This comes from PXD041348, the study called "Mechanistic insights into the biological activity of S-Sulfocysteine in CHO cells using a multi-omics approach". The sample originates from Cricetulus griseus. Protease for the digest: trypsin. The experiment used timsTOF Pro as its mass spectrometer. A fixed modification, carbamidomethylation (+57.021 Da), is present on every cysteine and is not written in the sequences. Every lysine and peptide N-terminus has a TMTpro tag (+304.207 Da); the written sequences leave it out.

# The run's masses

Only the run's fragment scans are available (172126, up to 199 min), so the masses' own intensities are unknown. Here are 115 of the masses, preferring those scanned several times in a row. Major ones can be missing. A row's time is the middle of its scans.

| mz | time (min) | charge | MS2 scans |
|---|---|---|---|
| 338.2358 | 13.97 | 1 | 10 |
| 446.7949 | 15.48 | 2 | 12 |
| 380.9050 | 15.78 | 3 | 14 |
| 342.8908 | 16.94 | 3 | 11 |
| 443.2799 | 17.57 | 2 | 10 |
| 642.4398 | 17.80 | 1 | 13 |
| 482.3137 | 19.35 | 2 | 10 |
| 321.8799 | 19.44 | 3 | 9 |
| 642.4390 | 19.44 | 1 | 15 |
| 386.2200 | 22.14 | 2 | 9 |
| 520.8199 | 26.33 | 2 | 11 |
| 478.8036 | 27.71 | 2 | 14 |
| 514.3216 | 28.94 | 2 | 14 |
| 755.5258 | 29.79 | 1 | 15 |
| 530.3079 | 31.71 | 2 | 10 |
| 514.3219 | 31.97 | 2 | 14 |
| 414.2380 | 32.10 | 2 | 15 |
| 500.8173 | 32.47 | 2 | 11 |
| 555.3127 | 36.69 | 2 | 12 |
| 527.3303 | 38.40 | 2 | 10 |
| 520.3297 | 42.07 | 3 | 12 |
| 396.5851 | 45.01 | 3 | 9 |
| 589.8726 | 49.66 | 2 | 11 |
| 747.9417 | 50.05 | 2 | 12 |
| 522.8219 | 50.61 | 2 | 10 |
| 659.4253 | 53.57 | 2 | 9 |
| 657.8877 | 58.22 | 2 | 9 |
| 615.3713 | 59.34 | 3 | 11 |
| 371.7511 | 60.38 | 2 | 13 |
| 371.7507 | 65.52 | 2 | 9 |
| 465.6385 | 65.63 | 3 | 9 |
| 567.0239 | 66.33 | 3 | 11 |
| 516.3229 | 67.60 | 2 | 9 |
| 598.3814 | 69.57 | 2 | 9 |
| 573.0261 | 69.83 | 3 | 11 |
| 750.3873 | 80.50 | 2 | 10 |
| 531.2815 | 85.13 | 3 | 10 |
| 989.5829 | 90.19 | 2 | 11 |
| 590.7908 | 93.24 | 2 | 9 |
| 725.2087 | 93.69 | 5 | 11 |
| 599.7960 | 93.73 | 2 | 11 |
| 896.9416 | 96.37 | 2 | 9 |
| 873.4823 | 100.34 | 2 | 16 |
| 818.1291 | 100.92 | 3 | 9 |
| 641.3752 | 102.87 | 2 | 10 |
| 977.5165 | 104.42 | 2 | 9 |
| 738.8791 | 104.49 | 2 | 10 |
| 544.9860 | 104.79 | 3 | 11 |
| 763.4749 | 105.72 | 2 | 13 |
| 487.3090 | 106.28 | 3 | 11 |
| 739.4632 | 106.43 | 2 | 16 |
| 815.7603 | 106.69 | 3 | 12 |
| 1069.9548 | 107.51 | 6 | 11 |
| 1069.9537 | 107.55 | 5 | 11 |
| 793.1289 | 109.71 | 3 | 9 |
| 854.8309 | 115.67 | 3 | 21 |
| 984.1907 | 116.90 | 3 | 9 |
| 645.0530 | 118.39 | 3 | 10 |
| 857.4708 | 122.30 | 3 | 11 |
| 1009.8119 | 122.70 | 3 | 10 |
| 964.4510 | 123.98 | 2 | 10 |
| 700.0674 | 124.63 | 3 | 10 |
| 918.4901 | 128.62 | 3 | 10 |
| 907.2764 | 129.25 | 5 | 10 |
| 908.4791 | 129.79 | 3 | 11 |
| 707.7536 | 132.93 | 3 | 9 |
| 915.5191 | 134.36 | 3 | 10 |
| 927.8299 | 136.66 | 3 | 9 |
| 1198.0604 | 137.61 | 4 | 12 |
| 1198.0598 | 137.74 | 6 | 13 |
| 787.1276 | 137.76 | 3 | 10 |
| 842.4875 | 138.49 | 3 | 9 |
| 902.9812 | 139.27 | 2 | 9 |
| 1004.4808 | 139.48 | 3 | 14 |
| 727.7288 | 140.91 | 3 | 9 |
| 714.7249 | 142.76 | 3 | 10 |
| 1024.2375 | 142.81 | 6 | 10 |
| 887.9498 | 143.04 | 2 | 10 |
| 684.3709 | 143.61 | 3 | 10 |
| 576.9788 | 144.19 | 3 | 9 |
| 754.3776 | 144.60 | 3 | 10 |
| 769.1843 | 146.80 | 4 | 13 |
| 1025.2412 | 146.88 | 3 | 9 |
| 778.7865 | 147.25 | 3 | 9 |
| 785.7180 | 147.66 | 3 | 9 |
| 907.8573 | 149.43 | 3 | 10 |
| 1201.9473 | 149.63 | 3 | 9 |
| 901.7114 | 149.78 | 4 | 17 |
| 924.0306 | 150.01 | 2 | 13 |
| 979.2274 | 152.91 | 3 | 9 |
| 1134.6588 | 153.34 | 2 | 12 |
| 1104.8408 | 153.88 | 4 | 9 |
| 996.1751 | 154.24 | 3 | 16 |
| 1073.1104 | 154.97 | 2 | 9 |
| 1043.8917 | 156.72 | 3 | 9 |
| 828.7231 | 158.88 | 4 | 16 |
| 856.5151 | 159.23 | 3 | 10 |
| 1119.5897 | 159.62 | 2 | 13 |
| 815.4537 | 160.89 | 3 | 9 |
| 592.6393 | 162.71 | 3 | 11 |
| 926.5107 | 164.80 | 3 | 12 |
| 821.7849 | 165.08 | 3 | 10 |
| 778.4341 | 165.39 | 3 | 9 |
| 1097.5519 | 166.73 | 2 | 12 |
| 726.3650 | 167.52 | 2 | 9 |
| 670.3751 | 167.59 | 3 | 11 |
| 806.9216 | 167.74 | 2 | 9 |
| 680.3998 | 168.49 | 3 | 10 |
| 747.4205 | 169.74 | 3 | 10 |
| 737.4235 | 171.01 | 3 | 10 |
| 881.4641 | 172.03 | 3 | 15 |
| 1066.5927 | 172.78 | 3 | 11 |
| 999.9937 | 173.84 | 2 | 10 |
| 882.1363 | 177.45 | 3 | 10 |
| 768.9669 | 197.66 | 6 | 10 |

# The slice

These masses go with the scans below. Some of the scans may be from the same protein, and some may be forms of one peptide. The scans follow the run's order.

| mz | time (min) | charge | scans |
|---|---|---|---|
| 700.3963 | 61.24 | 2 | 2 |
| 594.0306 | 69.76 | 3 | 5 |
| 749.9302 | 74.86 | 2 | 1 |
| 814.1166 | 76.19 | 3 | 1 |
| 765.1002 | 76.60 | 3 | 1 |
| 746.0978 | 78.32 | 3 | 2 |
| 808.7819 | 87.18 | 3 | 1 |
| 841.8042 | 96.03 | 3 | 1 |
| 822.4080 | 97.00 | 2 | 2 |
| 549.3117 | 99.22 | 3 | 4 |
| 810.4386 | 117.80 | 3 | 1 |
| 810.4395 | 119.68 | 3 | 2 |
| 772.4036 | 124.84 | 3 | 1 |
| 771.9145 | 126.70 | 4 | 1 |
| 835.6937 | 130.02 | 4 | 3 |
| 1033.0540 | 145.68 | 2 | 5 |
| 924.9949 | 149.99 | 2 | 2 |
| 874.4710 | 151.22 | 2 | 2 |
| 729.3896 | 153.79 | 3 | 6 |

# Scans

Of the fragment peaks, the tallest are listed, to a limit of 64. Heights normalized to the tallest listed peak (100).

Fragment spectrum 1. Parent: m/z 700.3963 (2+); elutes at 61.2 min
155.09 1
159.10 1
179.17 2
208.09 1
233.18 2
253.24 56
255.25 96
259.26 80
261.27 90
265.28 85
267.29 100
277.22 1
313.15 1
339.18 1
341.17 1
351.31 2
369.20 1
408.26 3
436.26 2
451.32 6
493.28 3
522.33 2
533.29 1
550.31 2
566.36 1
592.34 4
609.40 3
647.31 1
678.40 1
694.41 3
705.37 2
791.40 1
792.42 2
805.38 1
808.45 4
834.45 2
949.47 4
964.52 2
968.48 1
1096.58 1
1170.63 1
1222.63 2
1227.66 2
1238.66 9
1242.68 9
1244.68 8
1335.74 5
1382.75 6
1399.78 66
ID: MGVNQDK (prob. 0.70)
From: Glyceraldehyde-3-phosphate dehydrogenase (GAPDH, P17244), if the peptide is right
Peaks accounted for: 451.32 y1, 566.36 y2, 694.41 y3, 808.45 y4, 964.52 y6, 436.26 b1, 493.28 b2, 592.34 b3, 834.45 b5, 949.47 b6, 408.26 a1, 1399.78 precursor

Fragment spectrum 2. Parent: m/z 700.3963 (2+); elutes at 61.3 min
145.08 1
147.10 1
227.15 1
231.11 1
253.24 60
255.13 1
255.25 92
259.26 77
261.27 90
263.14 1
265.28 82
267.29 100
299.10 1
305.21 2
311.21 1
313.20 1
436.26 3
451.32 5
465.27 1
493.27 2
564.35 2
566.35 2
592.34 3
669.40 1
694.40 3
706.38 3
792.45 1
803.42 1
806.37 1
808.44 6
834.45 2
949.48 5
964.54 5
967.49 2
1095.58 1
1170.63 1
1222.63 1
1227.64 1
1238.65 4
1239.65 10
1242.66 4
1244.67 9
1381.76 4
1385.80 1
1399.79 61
ID: MGVNQDK (prob. 0.80)
From: Glyceraldehyde-3-phosphate dehydrogenase (GAPDH, P17244), if the peptide is right
Peaks accounted for: 451.32 y1, 566.35 y2, 694.40 y3, 808.44 y4, 964.54 y6, 436.26 b1, 493.27 b2, 592.34 b3, 706.38 b4, 834.45 b5, 949.48 b6, 564.35 a3, 1399.79 precursor, 305.21 whole tag

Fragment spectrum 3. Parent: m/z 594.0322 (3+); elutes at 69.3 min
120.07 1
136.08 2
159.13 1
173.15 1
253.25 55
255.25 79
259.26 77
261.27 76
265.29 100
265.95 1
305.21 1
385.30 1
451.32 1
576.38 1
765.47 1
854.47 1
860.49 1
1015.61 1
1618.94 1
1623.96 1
ID: KYDNSLK (prob. 0.90)
From: Glyceraldehyde-3-phosphate dehydrogenase (GAPDH, P17244)
Peaks accounted for: 451.32 y1, 765.47 y4, 1015.61 b3, 136.08 Y immonium, 305.21 whole tag

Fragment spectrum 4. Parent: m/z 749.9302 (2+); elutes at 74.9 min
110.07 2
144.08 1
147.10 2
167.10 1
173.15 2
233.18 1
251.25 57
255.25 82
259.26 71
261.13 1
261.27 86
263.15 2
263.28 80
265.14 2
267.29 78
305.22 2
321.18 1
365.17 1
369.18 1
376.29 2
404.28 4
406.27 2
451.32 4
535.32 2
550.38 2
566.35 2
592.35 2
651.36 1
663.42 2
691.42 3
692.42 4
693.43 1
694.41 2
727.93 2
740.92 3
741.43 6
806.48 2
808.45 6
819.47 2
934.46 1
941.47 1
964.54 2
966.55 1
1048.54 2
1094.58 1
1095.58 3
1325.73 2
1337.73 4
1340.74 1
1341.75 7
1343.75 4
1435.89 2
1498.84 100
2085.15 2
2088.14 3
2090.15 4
ID: VMGVNQDK (prob. 0.85)
From: Glyceraldehyde-3-phosphate dehydrogenase (GAPDH, P17244)
Peaks accounted for: 451.32 y1, 566.35 y2, 694.41 y3, 808.45 y4, 964.54 y6, 1095.58 y7, 404.28 b1, 535.32 b2, 592.35 b3, 691.42 b4, 1048.54 b7, 376.29 a1, 663.42 a4, 740.92 precursor-H2O++, 741.43 precursor-NH3++, 305.22 whole tag

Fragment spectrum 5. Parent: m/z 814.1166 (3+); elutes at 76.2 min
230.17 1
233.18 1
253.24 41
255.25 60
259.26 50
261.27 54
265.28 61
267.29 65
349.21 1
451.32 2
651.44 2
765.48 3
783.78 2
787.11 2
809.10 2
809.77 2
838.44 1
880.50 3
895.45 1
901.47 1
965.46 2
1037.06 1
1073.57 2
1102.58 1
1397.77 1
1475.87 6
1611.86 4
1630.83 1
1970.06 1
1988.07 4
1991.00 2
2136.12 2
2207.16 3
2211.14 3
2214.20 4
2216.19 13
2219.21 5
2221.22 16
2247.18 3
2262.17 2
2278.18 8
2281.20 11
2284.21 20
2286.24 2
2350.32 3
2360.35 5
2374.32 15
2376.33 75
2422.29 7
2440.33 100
ID: M(+15.99)GVNQDKYDNSLK (prob. 0.75)
From: Glyceraldehyde-3-phosphate dehydrogenase (GAPDH, P17244), if the peptide is right
Peaks accounted for: 451.32 y1, 651.44 y3, 765.48 y4, 880.50 y5, 1475.87 y7, 965.46 b6, 1397.77 b7, 838.44 b9++, 895.45 b10++, 901.47 b6-CH4SO, 1611.86 b9-CH4SO, 2440.33 precursor

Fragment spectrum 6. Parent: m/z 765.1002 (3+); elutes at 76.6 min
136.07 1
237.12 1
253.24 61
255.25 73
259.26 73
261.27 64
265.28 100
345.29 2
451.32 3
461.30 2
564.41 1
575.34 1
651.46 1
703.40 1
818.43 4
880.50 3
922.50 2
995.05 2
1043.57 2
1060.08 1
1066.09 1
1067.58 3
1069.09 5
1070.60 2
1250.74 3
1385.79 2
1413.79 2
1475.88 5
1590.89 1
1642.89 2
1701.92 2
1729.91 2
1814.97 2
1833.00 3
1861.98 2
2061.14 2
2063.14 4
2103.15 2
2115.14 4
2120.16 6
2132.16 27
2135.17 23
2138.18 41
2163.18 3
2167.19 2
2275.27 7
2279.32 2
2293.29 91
ID: GVNQDKYDNSLK (prob. 0.90)
From: Glyceraldehyde-3-phosphate dehydrogenase (GAPDH, P17244)
Peaks accounted for: 451.32 y1, 564.41 y2, 880.50 y5, 1043.57 y6, 1475.88 y7, 1590.89 y8, 1833.00 y10, 461.30 b2, 575.34 b3, 703.40 b4, 818.43 b5, 1250.74 b6, 1413.79 b7, 1642.89 b9, 1729.91 b10, 1701.92 y9-NH3, 1814.97 y10-H2O, 2293.29 precursor, 136.07 Y immonium

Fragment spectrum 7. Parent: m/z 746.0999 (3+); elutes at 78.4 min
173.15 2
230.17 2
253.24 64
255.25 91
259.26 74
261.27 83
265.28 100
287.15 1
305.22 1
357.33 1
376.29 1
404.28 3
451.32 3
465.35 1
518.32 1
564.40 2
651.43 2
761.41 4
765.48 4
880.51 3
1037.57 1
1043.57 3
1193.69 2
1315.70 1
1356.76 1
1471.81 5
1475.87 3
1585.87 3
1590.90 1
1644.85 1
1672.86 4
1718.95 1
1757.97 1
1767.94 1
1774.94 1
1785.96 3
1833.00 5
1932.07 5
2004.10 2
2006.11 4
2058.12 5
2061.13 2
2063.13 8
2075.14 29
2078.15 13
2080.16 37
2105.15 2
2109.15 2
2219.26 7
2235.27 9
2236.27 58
Relative to scan 6, this peptide measures about 57.00 Da lighter. Recurring here: scan 6's y1, y2, y5, y6, y7, y8 and y10. Moved by the same mass: scan 6's b7 to 1356.76 (b6 here).
ID: VNQDKYDNSLK (prob. 0.90)
From: Glyceraldehyde-3-phosphate dehydrogenase (GAPDH, P17244)
Peaks accounted for: 451.32 y1, 564.40 y2, 651.43 y3, 765.48 y4, 880.51 y5, 1043.57 y6, 1475.87 y7, 1590.90 y8, 1718.95 y9, 1833.00 y10, 404.28 b1, 518.32 b2, 761.41 b4, 1356.76 b6, 1471.81 b7, 1672.86 b9, 1785.96 b10, 1767.94 b10-H2O, 376.29 a1, 1757.97 a10, 2236.27 precursor, 305.22 whole tag

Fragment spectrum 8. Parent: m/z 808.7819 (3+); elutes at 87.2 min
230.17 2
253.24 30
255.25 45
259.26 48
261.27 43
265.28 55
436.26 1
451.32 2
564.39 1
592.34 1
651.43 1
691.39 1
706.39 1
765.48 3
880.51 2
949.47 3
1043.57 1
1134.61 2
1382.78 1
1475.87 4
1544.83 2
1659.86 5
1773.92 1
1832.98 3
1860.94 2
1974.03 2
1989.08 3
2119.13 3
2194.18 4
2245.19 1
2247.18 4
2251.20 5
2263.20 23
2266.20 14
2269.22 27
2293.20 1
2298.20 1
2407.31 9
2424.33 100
Against scan 6, the neutral mass is about 131.05 Da heavier. The peaks in common include that scan's y1, y5, y6, y7 and y10. Shifted by that mass: scan 6's b2 to 592.34 (b3 here), b3 to 706.39 (b4 here), b5 to 949.47 (b6 here), b7 to 1544.83 (b8 here), b9 to 1773.92 (b10 here).
ID: MGVNQDKYDNSLK (prob. 0.90)
From: Glyceraldehyde-3-phosphate dehydrogenase (GAPDH, P17244)
Peaks accounted for: 451.32 y1, 651.43 y3, 765.48 y4, 880.51 y5, 1043.57 y6, 1475.87 y7, 1832.98 y10, 1989.08 y12, 436.26 b1, 592.34 b3, 706.39 b4, 949.47 b6, 691.39 b7++, 1544.83 b8, 1659.86 b9, 1773.92 b10, 1860.94 b11, 1974.03 b12, 2424.33 precursor

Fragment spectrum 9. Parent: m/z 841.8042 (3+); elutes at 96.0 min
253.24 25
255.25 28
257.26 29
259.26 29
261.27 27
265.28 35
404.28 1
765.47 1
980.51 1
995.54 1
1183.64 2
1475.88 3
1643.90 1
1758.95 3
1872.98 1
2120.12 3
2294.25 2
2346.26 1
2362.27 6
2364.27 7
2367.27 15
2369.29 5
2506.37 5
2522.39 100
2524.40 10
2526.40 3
Compared with scan 8, the neutral mass is about 99.07 Da heavier. The peaks in common include that scan's y4 and y7. Moved by the same mass: scan 8's b8 to 1643.90 (b9 here), b9 to 1758.95 (b10 here), b10 to 1872.98 (b11 here).
ID: VMGVNQDKYDNSLK (prob. 0.85)
From: Glyceraldehyde-3-phosphate dehydrogenase (GAPDH, P17244)
Peaks accounted for: 765.47 y4, 1475.88 y7, 2120.12 y13, 404.28 b1, 1643.90 b9, 1758.95 b10, 1872.98 b11, 980.51 b12++

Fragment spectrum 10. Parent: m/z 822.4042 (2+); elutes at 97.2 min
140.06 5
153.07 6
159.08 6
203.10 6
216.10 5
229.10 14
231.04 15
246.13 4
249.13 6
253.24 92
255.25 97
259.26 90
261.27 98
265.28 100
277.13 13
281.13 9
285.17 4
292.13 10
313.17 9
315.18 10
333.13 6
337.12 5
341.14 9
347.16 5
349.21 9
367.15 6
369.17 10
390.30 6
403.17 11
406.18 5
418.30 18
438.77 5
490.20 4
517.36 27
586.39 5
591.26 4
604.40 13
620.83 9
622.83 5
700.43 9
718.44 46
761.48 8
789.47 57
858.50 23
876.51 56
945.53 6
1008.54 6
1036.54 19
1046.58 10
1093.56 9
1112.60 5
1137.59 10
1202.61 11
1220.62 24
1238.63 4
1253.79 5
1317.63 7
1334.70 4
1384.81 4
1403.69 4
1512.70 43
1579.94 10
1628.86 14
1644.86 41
ID: IVSNASCTTNCL (prob. 0.99)
From: Glyceraldehyde-3-phosphate dehydrogenase (GAPDH, P17244)
Peaks accounted for: 292.13 y2, 406.18 y3, 418.30 b1, 517.36 b2, 604.40 b3, 718.44 b4, 789.47 b5, 876.51 b6, 1036.54 b7, 1137.59 b8, 1238.63 b9, 1512.70 b11, 490.20 y4-NH3, 586.39 b3-H2O, 700.43 b4-H2O, 858.50 b6-H2O, 1220.62 b9-H2O, 390.30 a1, 761.48 a5, 1008.54 a7

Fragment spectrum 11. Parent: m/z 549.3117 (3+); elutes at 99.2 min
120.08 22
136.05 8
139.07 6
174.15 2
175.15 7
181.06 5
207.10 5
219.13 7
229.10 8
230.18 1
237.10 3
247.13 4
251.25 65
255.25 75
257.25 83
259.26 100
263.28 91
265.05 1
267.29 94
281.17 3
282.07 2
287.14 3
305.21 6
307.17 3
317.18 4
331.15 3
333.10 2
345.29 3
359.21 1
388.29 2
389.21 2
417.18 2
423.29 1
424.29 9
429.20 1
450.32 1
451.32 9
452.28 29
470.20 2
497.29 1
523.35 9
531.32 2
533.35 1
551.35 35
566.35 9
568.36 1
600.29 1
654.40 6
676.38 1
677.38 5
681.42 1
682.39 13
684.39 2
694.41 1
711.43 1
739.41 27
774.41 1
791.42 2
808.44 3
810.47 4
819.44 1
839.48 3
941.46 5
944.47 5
Relative to scan 4, this peptide measures about 147.07 Da heavier. Recurring here: scan 4's y1, y2, y3 and y4. Moved by the same mass: that scan's b1 to 551.35 (b2 here), b2 to 682.39 (b3 here), b3 to 739.41 (b4 here).
ID: FVMGVNQDK (prob. 0.99)
From: Glyceraldehyde-3-phosphate dehydrogenase (GAPDH, P17244)
Peaks accounted for: 451.32 y1, 566.35 y2, 694.41 y3, 808.44 y4, 452.28 b1, 551.35 b2, 682.39 b3, 739.41 b4, 677.38 y3-NH3, 791.42 y4-NH3, 424.29 a1, 523.35 a2, 654.40 a3, 120.08 F immonium, 305.21 whole tag

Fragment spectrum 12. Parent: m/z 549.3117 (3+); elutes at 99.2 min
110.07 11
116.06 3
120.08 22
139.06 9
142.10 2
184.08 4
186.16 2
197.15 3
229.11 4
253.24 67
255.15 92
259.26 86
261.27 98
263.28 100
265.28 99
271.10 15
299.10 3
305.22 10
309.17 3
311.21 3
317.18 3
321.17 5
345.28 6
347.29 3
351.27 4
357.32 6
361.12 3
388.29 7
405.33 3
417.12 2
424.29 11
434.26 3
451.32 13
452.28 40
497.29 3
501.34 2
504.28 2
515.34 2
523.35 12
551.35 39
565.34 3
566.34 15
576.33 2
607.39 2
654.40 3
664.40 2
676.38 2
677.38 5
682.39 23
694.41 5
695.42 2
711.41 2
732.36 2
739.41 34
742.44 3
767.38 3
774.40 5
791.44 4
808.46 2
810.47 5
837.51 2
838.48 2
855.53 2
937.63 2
Same precursor as scan 11 and at about the same time. The peaks in common include that scan's b1, b2, b3, b4, y1, y2, y3 and y4.
ID: FVMGVNQDK (prob. 0.99)
From: Glyceraldehyde-3-phosphate dehydrogenase (GAPDH, P17244)
Peaks accounted for: 451.32 y1, 566.34 y2, 694.41 y3, 808.46 y4, 452.28 b1, 551.35 b2, 682.39 b3, 739.41 b4, 838.48 b5, 676.38 y3-H2O, 677.38 y3-NH3, 424.29 a1, 523.35 a2, 654.40 a3, 711.41 a4, 120.08 F immonium, 305.22 whole tag

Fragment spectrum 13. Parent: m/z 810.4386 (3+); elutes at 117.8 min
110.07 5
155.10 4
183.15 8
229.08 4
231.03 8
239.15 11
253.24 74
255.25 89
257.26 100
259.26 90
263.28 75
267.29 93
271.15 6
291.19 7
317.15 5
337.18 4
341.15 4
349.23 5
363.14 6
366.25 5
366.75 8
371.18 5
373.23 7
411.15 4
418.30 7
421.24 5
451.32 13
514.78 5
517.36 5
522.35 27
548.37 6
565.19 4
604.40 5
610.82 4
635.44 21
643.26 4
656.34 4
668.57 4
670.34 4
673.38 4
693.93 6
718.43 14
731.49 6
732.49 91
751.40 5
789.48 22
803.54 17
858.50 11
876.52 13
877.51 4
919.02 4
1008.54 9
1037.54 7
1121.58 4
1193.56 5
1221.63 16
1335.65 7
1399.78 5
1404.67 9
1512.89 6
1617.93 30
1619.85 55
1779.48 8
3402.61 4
ID: IVSNASCTTDCLAPLAK (prob. 0.99)
From: Glyceraldehyde-3-phosphate dehydrogenase (GAPDH, P17244) (or a close relative)
Peaks accounted for: 451.32 y1, 522.35 y2, 635.44 y3, 732.49 y4, 366.75 y4++, 803.54 y5, 418.30 b1, 517.36 b2, 604.40 b3, 718.43 b4, 789.48 b5, 876.52 b6, 858.50 b6-H2O, 1335.65 b10-H2O

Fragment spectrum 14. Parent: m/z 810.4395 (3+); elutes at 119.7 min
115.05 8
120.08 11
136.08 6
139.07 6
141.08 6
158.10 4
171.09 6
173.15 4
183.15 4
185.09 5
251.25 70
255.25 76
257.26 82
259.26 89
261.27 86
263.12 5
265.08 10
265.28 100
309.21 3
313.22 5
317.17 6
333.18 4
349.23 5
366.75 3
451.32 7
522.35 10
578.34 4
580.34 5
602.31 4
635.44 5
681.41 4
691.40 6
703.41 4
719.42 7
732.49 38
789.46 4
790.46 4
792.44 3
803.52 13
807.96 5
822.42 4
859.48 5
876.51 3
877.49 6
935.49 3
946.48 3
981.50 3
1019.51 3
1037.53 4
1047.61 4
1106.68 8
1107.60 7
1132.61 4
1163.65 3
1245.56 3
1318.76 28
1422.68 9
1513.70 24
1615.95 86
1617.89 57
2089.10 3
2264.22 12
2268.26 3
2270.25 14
The same precursor as scan 13, but 2 min later. Recurring here: scan 13's b6, y1, y2, y3, y4, y4++ and y5.
ID: IVSNASCTTDCLAPLAK (prob. 0.90)
From: Glyceraldehyde-3-phosphate dehydrogenase (GAPDH, P17244) (or a close relative)
Peaks accounted for: 451.32 y1, 522.35 y2, 635.44 y3, 732.49 y4, 366.75 y4++, 803.52 y5, 876.51 b6, 1513.70 b11, 859.48 b6-NH3, 1019.51 b7-NH3

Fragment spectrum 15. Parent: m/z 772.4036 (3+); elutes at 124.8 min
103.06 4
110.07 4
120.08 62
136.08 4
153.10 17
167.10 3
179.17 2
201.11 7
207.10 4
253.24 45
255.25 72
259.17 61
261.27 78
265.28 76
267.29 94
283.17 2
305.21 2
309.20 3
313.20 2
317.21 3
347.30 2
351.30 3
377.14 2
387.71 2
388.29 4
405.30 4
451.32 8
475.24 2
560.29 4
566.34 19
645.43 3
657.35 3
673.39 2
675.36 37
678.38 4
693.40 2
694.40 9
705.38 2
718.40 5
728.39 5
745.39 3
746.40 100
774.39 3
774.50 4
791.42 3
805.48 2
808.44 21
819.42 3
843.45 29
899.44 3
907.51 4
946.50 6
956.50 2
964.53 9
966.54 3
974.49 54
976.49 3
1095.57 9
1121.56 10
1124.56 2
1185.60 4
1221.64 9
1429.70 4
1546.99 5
Against scan 11, this peptide measures about 669.28 Da heavier. Shared peaks include that scan's y1, y2, y3 and y4. Shifted by that mass: that scan's b1 to 1121.56 (b8 here).
ID: PSADAPMFVMGVNQDK (prob. 0.99)
From: Glyceraldehyde-3-phosphate dehydrogenase (GAPDH, P17244)
Peaks accounted for: 451.32 y1, 566.34 y2, 694.40 y3, 808.44 y4, 907.51 y5, 964.53 y6, 1095.57 y7, 675.36 b4, 746.40 b5, 843.45 b6, 974.49 b7, 1121.56 b8, 791.42 y4-NH3, 657.35 b4-H2O, 728.39 b5-H2O, 475.24 int. PMFV, 120.08 F immonium, 305.21 whole tag

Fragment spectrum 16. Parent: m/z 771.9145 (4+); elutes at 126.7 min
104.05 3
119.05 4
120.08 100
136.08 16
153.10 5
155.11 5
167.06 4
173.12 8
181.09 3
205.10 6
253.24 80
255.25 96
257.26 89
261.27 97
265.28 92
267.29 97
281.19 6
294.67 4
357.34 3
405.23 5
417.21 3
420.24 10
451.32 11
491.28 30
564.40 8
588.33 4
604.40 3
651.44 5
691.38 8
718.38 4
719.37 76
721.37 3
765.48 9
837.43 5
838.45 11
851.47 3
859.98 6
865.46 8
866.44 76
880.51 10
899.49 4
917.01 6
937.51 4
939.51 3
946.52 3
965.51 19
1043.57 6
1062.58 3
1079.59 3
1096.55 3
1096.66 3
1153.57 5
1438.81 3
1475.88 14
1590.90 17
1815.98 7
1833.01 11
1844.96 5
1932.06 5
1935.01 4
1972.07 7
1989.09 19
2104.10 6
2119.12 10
Relative to scan 9, this peptide measures about 561.24 Da heavier. The peaks in common include scan 9's y4 and y7. Moved by the same mass: that scan's b1 to 965.51 (b6 here).
ID: DAPMFVMGVNQDKYDNSLK (prob. 0.99)
From: Glyceraldehyde-3-phosphate dehydrogenase (GAPDH, P17244)
Peaks accounted for: 451.32 y1, 564.40 y2, 651.44 y3, 765.48 y4, 880.51 y5, 1043.57 y6, 1475.88 y7, 1590.90 y8, 859.98 y9++, 1833.01 y10, 917.01 y10++, 1932.06 y11, 1989.09 y12, 865.46 y17+++, 420.24 b1, 491.28 b2, 588.33 b3, 719.37 b4, 866.44 b5, 965.51 b6, 1096.55 b7, 1153.57 b8, 851.47 y9-NH3++, 1815.98 y10-NH3, 1972.07 y12-NH3, 691.38 a4, 838.45 a5, 937.51 a6, 104.05 M immonium, 120.08 F immonium, 136.08 Y immonium

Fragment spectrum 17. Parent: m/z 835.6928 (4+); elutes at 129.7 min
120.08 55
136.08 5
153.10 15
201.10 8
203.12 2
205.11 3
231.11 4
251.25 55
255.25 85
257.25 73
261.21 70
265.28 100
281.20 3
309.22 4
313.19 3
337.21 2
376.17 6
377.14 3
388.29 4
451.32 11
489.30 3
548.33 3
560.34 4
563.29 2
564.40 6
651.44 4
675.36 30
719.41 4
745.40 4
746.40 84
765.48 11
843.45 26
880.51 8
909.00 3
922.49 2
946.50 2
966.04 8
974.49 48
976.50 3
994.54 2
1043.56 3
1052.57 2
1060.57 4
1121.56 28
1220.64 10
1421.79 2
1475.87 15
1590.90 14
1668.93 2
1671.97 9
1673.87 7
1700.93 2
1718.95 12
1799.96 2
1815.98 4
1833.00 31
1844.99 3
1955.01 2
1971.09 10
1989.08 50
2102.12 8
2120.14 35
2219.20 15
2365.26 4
Compared with scan 16, this peptide measures about 255.11 Da heavier. Recurring here: scan 16's y3, y4, y5, y6, y7, y8, y10 and y12. Moved by the same mass: that scan's b1 to 675.36 (b4 here), b2 to 746.40 (b5 here), b3 to 843.45 (b6 here), b4 to 974.49 (b7 here), b5 to 1121.56 (b8 here).
ID: PSADAPMFVMGVNQDKYDNSLK (prob. 0.99)
From: Glyceraldehyde-3-phosphate dehydrogenase (GAPDH, P17244)
Peaks accounted for: 451.32 y1, 564.40 y2, 651.44 y3, 765.48 y4, 880.51 y5, 1043.56 y6, 1475.87 y7, 1590.90 y8, 1718.95 y9, 1833.00 y10, 1989.08 y12, 2120.14 y13, 1060.57 y13++, 2219.20 y14, 489.30 b2, 560.34 b3, 675.36 b4, 746.40 b5, 843.45 b6, 974.49 b7, 1121.56 b8, 1220.64 b9, 1700.93 y9-H2O, 1815.98 y10-NH3, 1971.09 y12-H2O, 2102.12 y13-H2O, 946.50 a7, 376.17 int. PMF, 120.08 F immonium, 136.08 Y immonium

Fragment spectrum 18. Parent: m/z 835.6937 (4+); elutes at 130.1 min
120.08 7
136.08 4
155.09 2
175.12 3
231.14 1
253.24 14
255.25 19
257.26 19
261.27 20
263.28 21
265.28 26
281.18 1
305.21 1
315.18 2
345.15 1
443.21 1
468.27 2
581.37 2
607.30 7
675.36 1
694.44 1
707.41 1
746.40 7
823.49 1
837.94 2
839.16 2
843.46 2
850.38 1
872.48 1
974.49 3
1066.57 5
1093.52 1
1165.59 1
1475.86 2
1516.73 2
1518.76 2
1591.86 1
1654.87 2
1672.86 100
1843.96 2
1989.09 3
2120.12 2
The same precursor as scan 17 and at about the same time. Shared peaks include scan 17's b4, b5, b6, b7, y7, y12 and y13.
ID: PSADAPMFVMGVNQDKYDNSLK (prob. 0.90)
From: Glyceraldehyde-3-phosphate dehydrogenase (GAPDH, P17244)
Peaks accounted for: 1475.86 y7, 1989.09 y12, 2120.12 y13, 675.36 b4, 746.40 b5, 843.46 b6, 974.49 b7, 120.08 F immonium, 136.08 Y immonium

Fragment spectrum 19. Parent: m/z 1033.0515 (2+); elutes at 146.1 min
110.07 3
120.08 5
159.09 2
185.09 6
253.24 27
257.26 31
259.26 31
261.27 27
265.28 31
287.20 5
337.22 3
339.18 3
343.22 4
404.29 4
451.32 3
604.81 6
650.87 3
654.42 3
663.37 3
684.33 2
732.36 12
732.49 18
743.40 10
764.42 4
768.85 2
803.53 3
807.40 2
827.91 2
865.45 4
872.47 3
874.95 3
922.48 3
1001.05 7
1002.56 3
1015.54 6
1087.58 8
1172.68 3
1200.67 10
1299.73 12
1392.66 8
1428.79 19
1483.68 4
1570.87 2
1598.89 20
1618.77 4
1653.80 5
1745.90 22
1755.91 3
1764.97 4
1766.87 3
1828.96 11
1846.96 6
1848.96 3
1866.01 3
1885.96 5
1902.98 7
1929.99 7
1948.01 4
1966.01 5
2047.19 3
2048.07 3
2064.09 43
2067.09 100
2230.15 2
ID: VIHDNFGIVEGLM(+15.99)TTV (prob. 0.99)
From: Glyceraldehyde-3-phosphate dehydrogenase (GAPDH, P17244)
Peaks accounted for: 865.45 y8, 654.42 b3, 1087.58 b7, 1200.67 b8, 1299.73 b9, 1428.79 b10, 743.40 b11++, 1598.89 b12, 1745.90 b13, 1846.96 b14, 1948.01 b15, 1828.96 b14-H2O, 1929.99 b15-H2O, 1001.05 precursor-CH4SO++, 110.07 H immonium, 120.08 F immonium

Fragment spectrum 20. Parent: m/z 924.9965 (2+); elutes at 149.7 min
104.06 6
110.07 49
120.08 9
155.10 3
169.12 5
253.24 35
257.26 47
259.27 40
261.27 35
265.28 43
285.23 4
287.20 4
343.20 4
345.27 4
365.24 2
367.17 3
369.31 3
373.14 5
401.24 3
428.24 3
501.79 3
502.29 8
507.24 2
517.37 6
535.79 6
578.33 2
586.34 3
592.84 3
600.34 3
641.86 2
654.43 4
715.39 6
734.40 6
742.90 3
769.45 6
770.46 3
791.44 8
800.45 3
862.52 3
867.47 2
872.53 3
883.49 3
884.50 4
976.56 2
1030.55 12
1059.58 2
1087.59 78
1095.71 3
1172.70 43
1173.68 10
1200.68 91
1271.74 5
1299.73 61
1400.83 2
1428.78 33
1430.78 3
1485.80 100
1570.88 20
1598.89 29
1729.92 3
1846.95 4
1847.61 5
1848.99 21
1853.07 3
Relative to scan 19, this peptide measures about 216.11 Da lighter. The peaks in common include that scan's b3, b7, b8, b9, b10 and b12.
ID: VIHDNFGIVEGLMT (prob. 0.99)
From: Glyceraldehyde-3-phosphate dehydrogenase (GAPDH, P17244)
Peaks accounted for: 517.37 b2, 654.43 b3, 769.45 b4, 883.49 b5, 1030.55 b6, 1087.59 b7, 1200.68 b8, 1299.73 b9, 1428.78 b10, 1485.80 b11, 1598.89 b12, 1729.92 b13, 535.79 b7-NH3++, 641.86 b9-NH3++, 734.40 b11-H2O++, 791.44 b12-NH3++, 1059.58 a7, 1271.74 a9, 1570.88 a12, 1848.99 precursor, 104.06 M immonium, 110.07 H immonium, 120.08 F immonium

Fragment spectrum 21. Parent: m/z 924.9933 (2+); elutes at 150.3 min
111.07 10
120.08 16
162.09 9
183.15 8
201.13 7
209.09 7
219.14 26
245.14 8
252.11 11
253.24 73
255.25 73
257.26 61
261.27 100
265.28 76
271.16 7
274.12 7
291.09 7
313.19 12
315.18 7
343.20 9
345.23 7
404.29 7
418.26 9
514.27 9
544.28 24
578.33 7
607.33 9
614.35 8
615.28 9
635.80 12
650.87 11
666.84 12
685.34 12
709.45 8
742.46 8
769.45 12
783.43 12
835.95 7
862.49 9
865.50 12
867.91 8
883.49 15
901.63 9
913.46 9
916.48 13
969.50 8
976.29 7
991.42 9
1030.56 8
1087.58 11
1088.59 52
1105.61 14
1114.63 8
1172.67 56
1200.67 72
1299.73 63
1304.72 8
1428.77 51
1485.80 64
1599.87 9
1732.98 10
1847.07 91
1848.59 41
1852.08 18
Same precursor as scan 20. Shared peaks include that scan's b4, b5, b6, b7, b8, b9, b10 and b11.
ID: VIHDNFGIVEGLMT (prob. 0.99)
From: Glyceraldehyde-3-phosphate dehydrogenase (GAPDH, P17244)
Peaks accounted for: 769.45 b4, 883.49 b5, 1030.56 b6, 1087.58 b7, 1200.67 b8, 1299.73 b9, 1428.77 b10, 1485.80 b11, 1172.67 a8, 916.48 precursor-NH3++, 120.08 F immonium

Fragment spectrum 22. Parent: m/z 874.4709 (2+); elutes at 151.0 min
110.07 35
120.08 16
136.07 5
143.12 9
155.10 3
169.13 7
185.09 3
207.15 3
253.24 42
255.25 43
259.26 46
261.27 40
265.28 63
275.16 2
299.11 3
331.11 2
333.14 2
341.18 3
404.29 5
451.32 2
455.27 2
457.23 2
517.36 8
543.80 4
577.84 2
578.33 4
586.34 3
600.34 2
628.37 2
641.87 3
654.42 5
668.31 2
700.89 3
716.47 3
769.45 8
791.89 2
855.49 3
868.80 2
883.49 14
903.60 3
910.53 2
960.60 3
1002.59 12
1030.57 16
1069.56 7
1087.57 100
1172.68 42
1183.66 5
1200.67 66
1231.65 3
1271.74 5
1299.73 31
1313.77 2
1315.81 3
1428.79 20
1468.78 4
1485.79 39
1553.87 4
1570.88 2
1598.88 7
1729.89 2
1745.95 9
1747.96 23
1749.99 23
Compared with scan 21, this peptide measures about 101.04 Da lighter. Recurring here: scan 21's b4, b5, b6, b7, b8, b9, b10 and b11.
ID: VIHDNFGIVEGLM (prob. 0.99)
From: Glyceraldehyde-3-phosphate dehydrogenase (GAPDH, P17244)
Peaks accounted for: 517.36 b2, 654.42 b3, 769.45 b4, 883.49 b5, 1030.57 b6, 1087.57 b7, 1200.67 b8, 1299.73 b9, 1428.79 b10, 1485.79 b11, 1598.88 b12, 1069.56 b7-H2O, 1468.78 b11-NH3, 855.49 a5, 1172.68 a8, 1271.74 a9, 1570.88 a12, 110.07 H immonium, 120.08 F immonium

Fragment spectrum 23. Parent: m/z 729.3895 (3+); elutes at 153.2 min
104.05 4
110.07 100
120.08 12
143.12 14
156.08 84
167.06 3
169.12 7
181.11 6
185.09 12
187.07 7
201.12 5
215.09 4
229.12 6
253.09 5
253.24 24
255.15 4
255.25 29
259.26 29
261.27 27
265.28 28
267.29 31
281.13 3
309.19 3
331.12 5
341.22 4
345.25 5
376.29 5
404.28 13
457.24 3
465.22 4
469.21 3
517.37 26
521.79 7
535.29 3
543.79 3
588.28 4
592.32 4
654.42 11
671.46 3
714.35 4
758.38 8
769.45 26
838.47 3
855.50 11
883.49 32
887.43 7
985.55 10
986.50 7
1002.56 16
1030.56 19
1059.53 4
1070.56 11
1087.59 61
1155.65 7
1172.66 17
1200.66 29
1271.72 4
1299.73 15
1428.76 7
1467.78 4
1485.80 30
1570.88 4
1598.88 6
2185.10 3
Compared with scan 20, this peptide measures about 337.17 Da heavier. Recurring here: scan 20's b5, b6, b7, b8, b9, b10, b11 and b12.
ID: VIHDNFGIVEGLMTTVH (prob. 0.99)
From: Glyceraldehyde-3-phosphate dehydrogenase (GAPDH, P17244)
Peaks accounted for: 156.08 y1, 255.15 y2, 457.24 y4, 229.12 y4++, 588.28 y5, 758.38 y7, 887.43 y8, 986.50 y9, 404.28 b1, 517.37 b2, 654.42 b3, 769.45 b4, 883.49 b5, 1030.56 b6, 1087.59 b7, 1200.66 b8, 1299.73 b9, 1428.76 b10, 1485.80 b11, 1598.88 b12, 1070.56 b7-NH3, 535.29 b7-H2O++, 592.32 b8-NH3++, 1467.78 b11-H2O, 376.29 a1, 855.50 a5, 1570.88 a12, 201.12 int. TV, 253.09 int. HD, 104.05 M immonium, 110.07 H immonium, 120.08 F immonium

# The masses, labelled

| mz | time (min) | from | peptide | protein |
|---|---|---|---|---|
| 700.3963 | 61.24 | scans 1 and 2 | MGVNQDK (uncertain) | GAPDH, if the peptide is right |
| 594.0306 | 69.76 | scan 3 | KYDNSLK | GAPDH |
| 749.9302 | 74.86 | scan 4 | VMGVNQDK | GAPDH |
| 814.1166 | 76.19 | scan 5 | M(+15.99)GVNQDKYDNSLK (uncertain) | GAPDH, if the peptide is right |
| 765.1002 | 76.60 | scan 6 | GVNQDKYDNSLK | GAPDH |
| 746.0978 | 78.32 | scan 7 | VNQDKYDNSLK | GAPDH |
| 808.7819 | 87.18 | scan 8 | MGVNQDKYDNSLK | GAPDH |
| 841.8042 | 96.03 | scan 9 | VMGVNQDKYDNSLK | GAPDH |
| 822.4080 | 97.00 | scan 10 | IVSNASCTTNCL | GAPDH |
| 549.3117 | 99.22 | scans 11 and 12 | FVMGVNQDK | GAPDH |
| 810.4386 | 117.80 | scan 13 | IVSNASCTTDCLAPLAK | GAPDH (or a close relative) |
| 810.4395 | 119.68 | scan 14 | IVSNASCTTDCLAPLAK | GAPDH (or a close relative) |
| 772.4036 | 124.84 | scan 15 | PSADAPMFVMGVNQDK | GAPDH |
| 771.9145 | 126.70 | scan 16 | DAPMFVMGVNQDKYDNSLK | GAPDH |
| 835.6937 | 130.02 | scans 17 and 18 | PSADAPMFVMGVNQDKYDNSLK | GAPDH |
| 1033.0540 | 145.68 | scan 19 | VIHDNFGIVEGLM(+15.99)TTV | GAPDH |
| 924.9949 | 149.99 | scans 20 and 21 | VIHDNFGIVEGLMT | GAPDH |
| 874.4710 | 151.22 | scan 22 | VIHDNFGIVEGLM | GAPDH |
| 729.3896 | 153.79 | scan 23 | VIHDNFGIVEGLMTTVH | GAPDH |

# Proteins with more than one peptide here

- Scans 3, 4, 6, 7, 8, 9, 10, 11, 12, 13, 14, 15, 16, 17, 18, 19, 20, 21, 22 and 23: 16 peptides of Glyceraldehyde-3-phosphate dehydrogenase (GAPDH, P17244). These scans cover residues 122-177 of its 333 residues. 1 of the peptides could also come from a close relative. Scans 1, 2 and 5 may belong here too.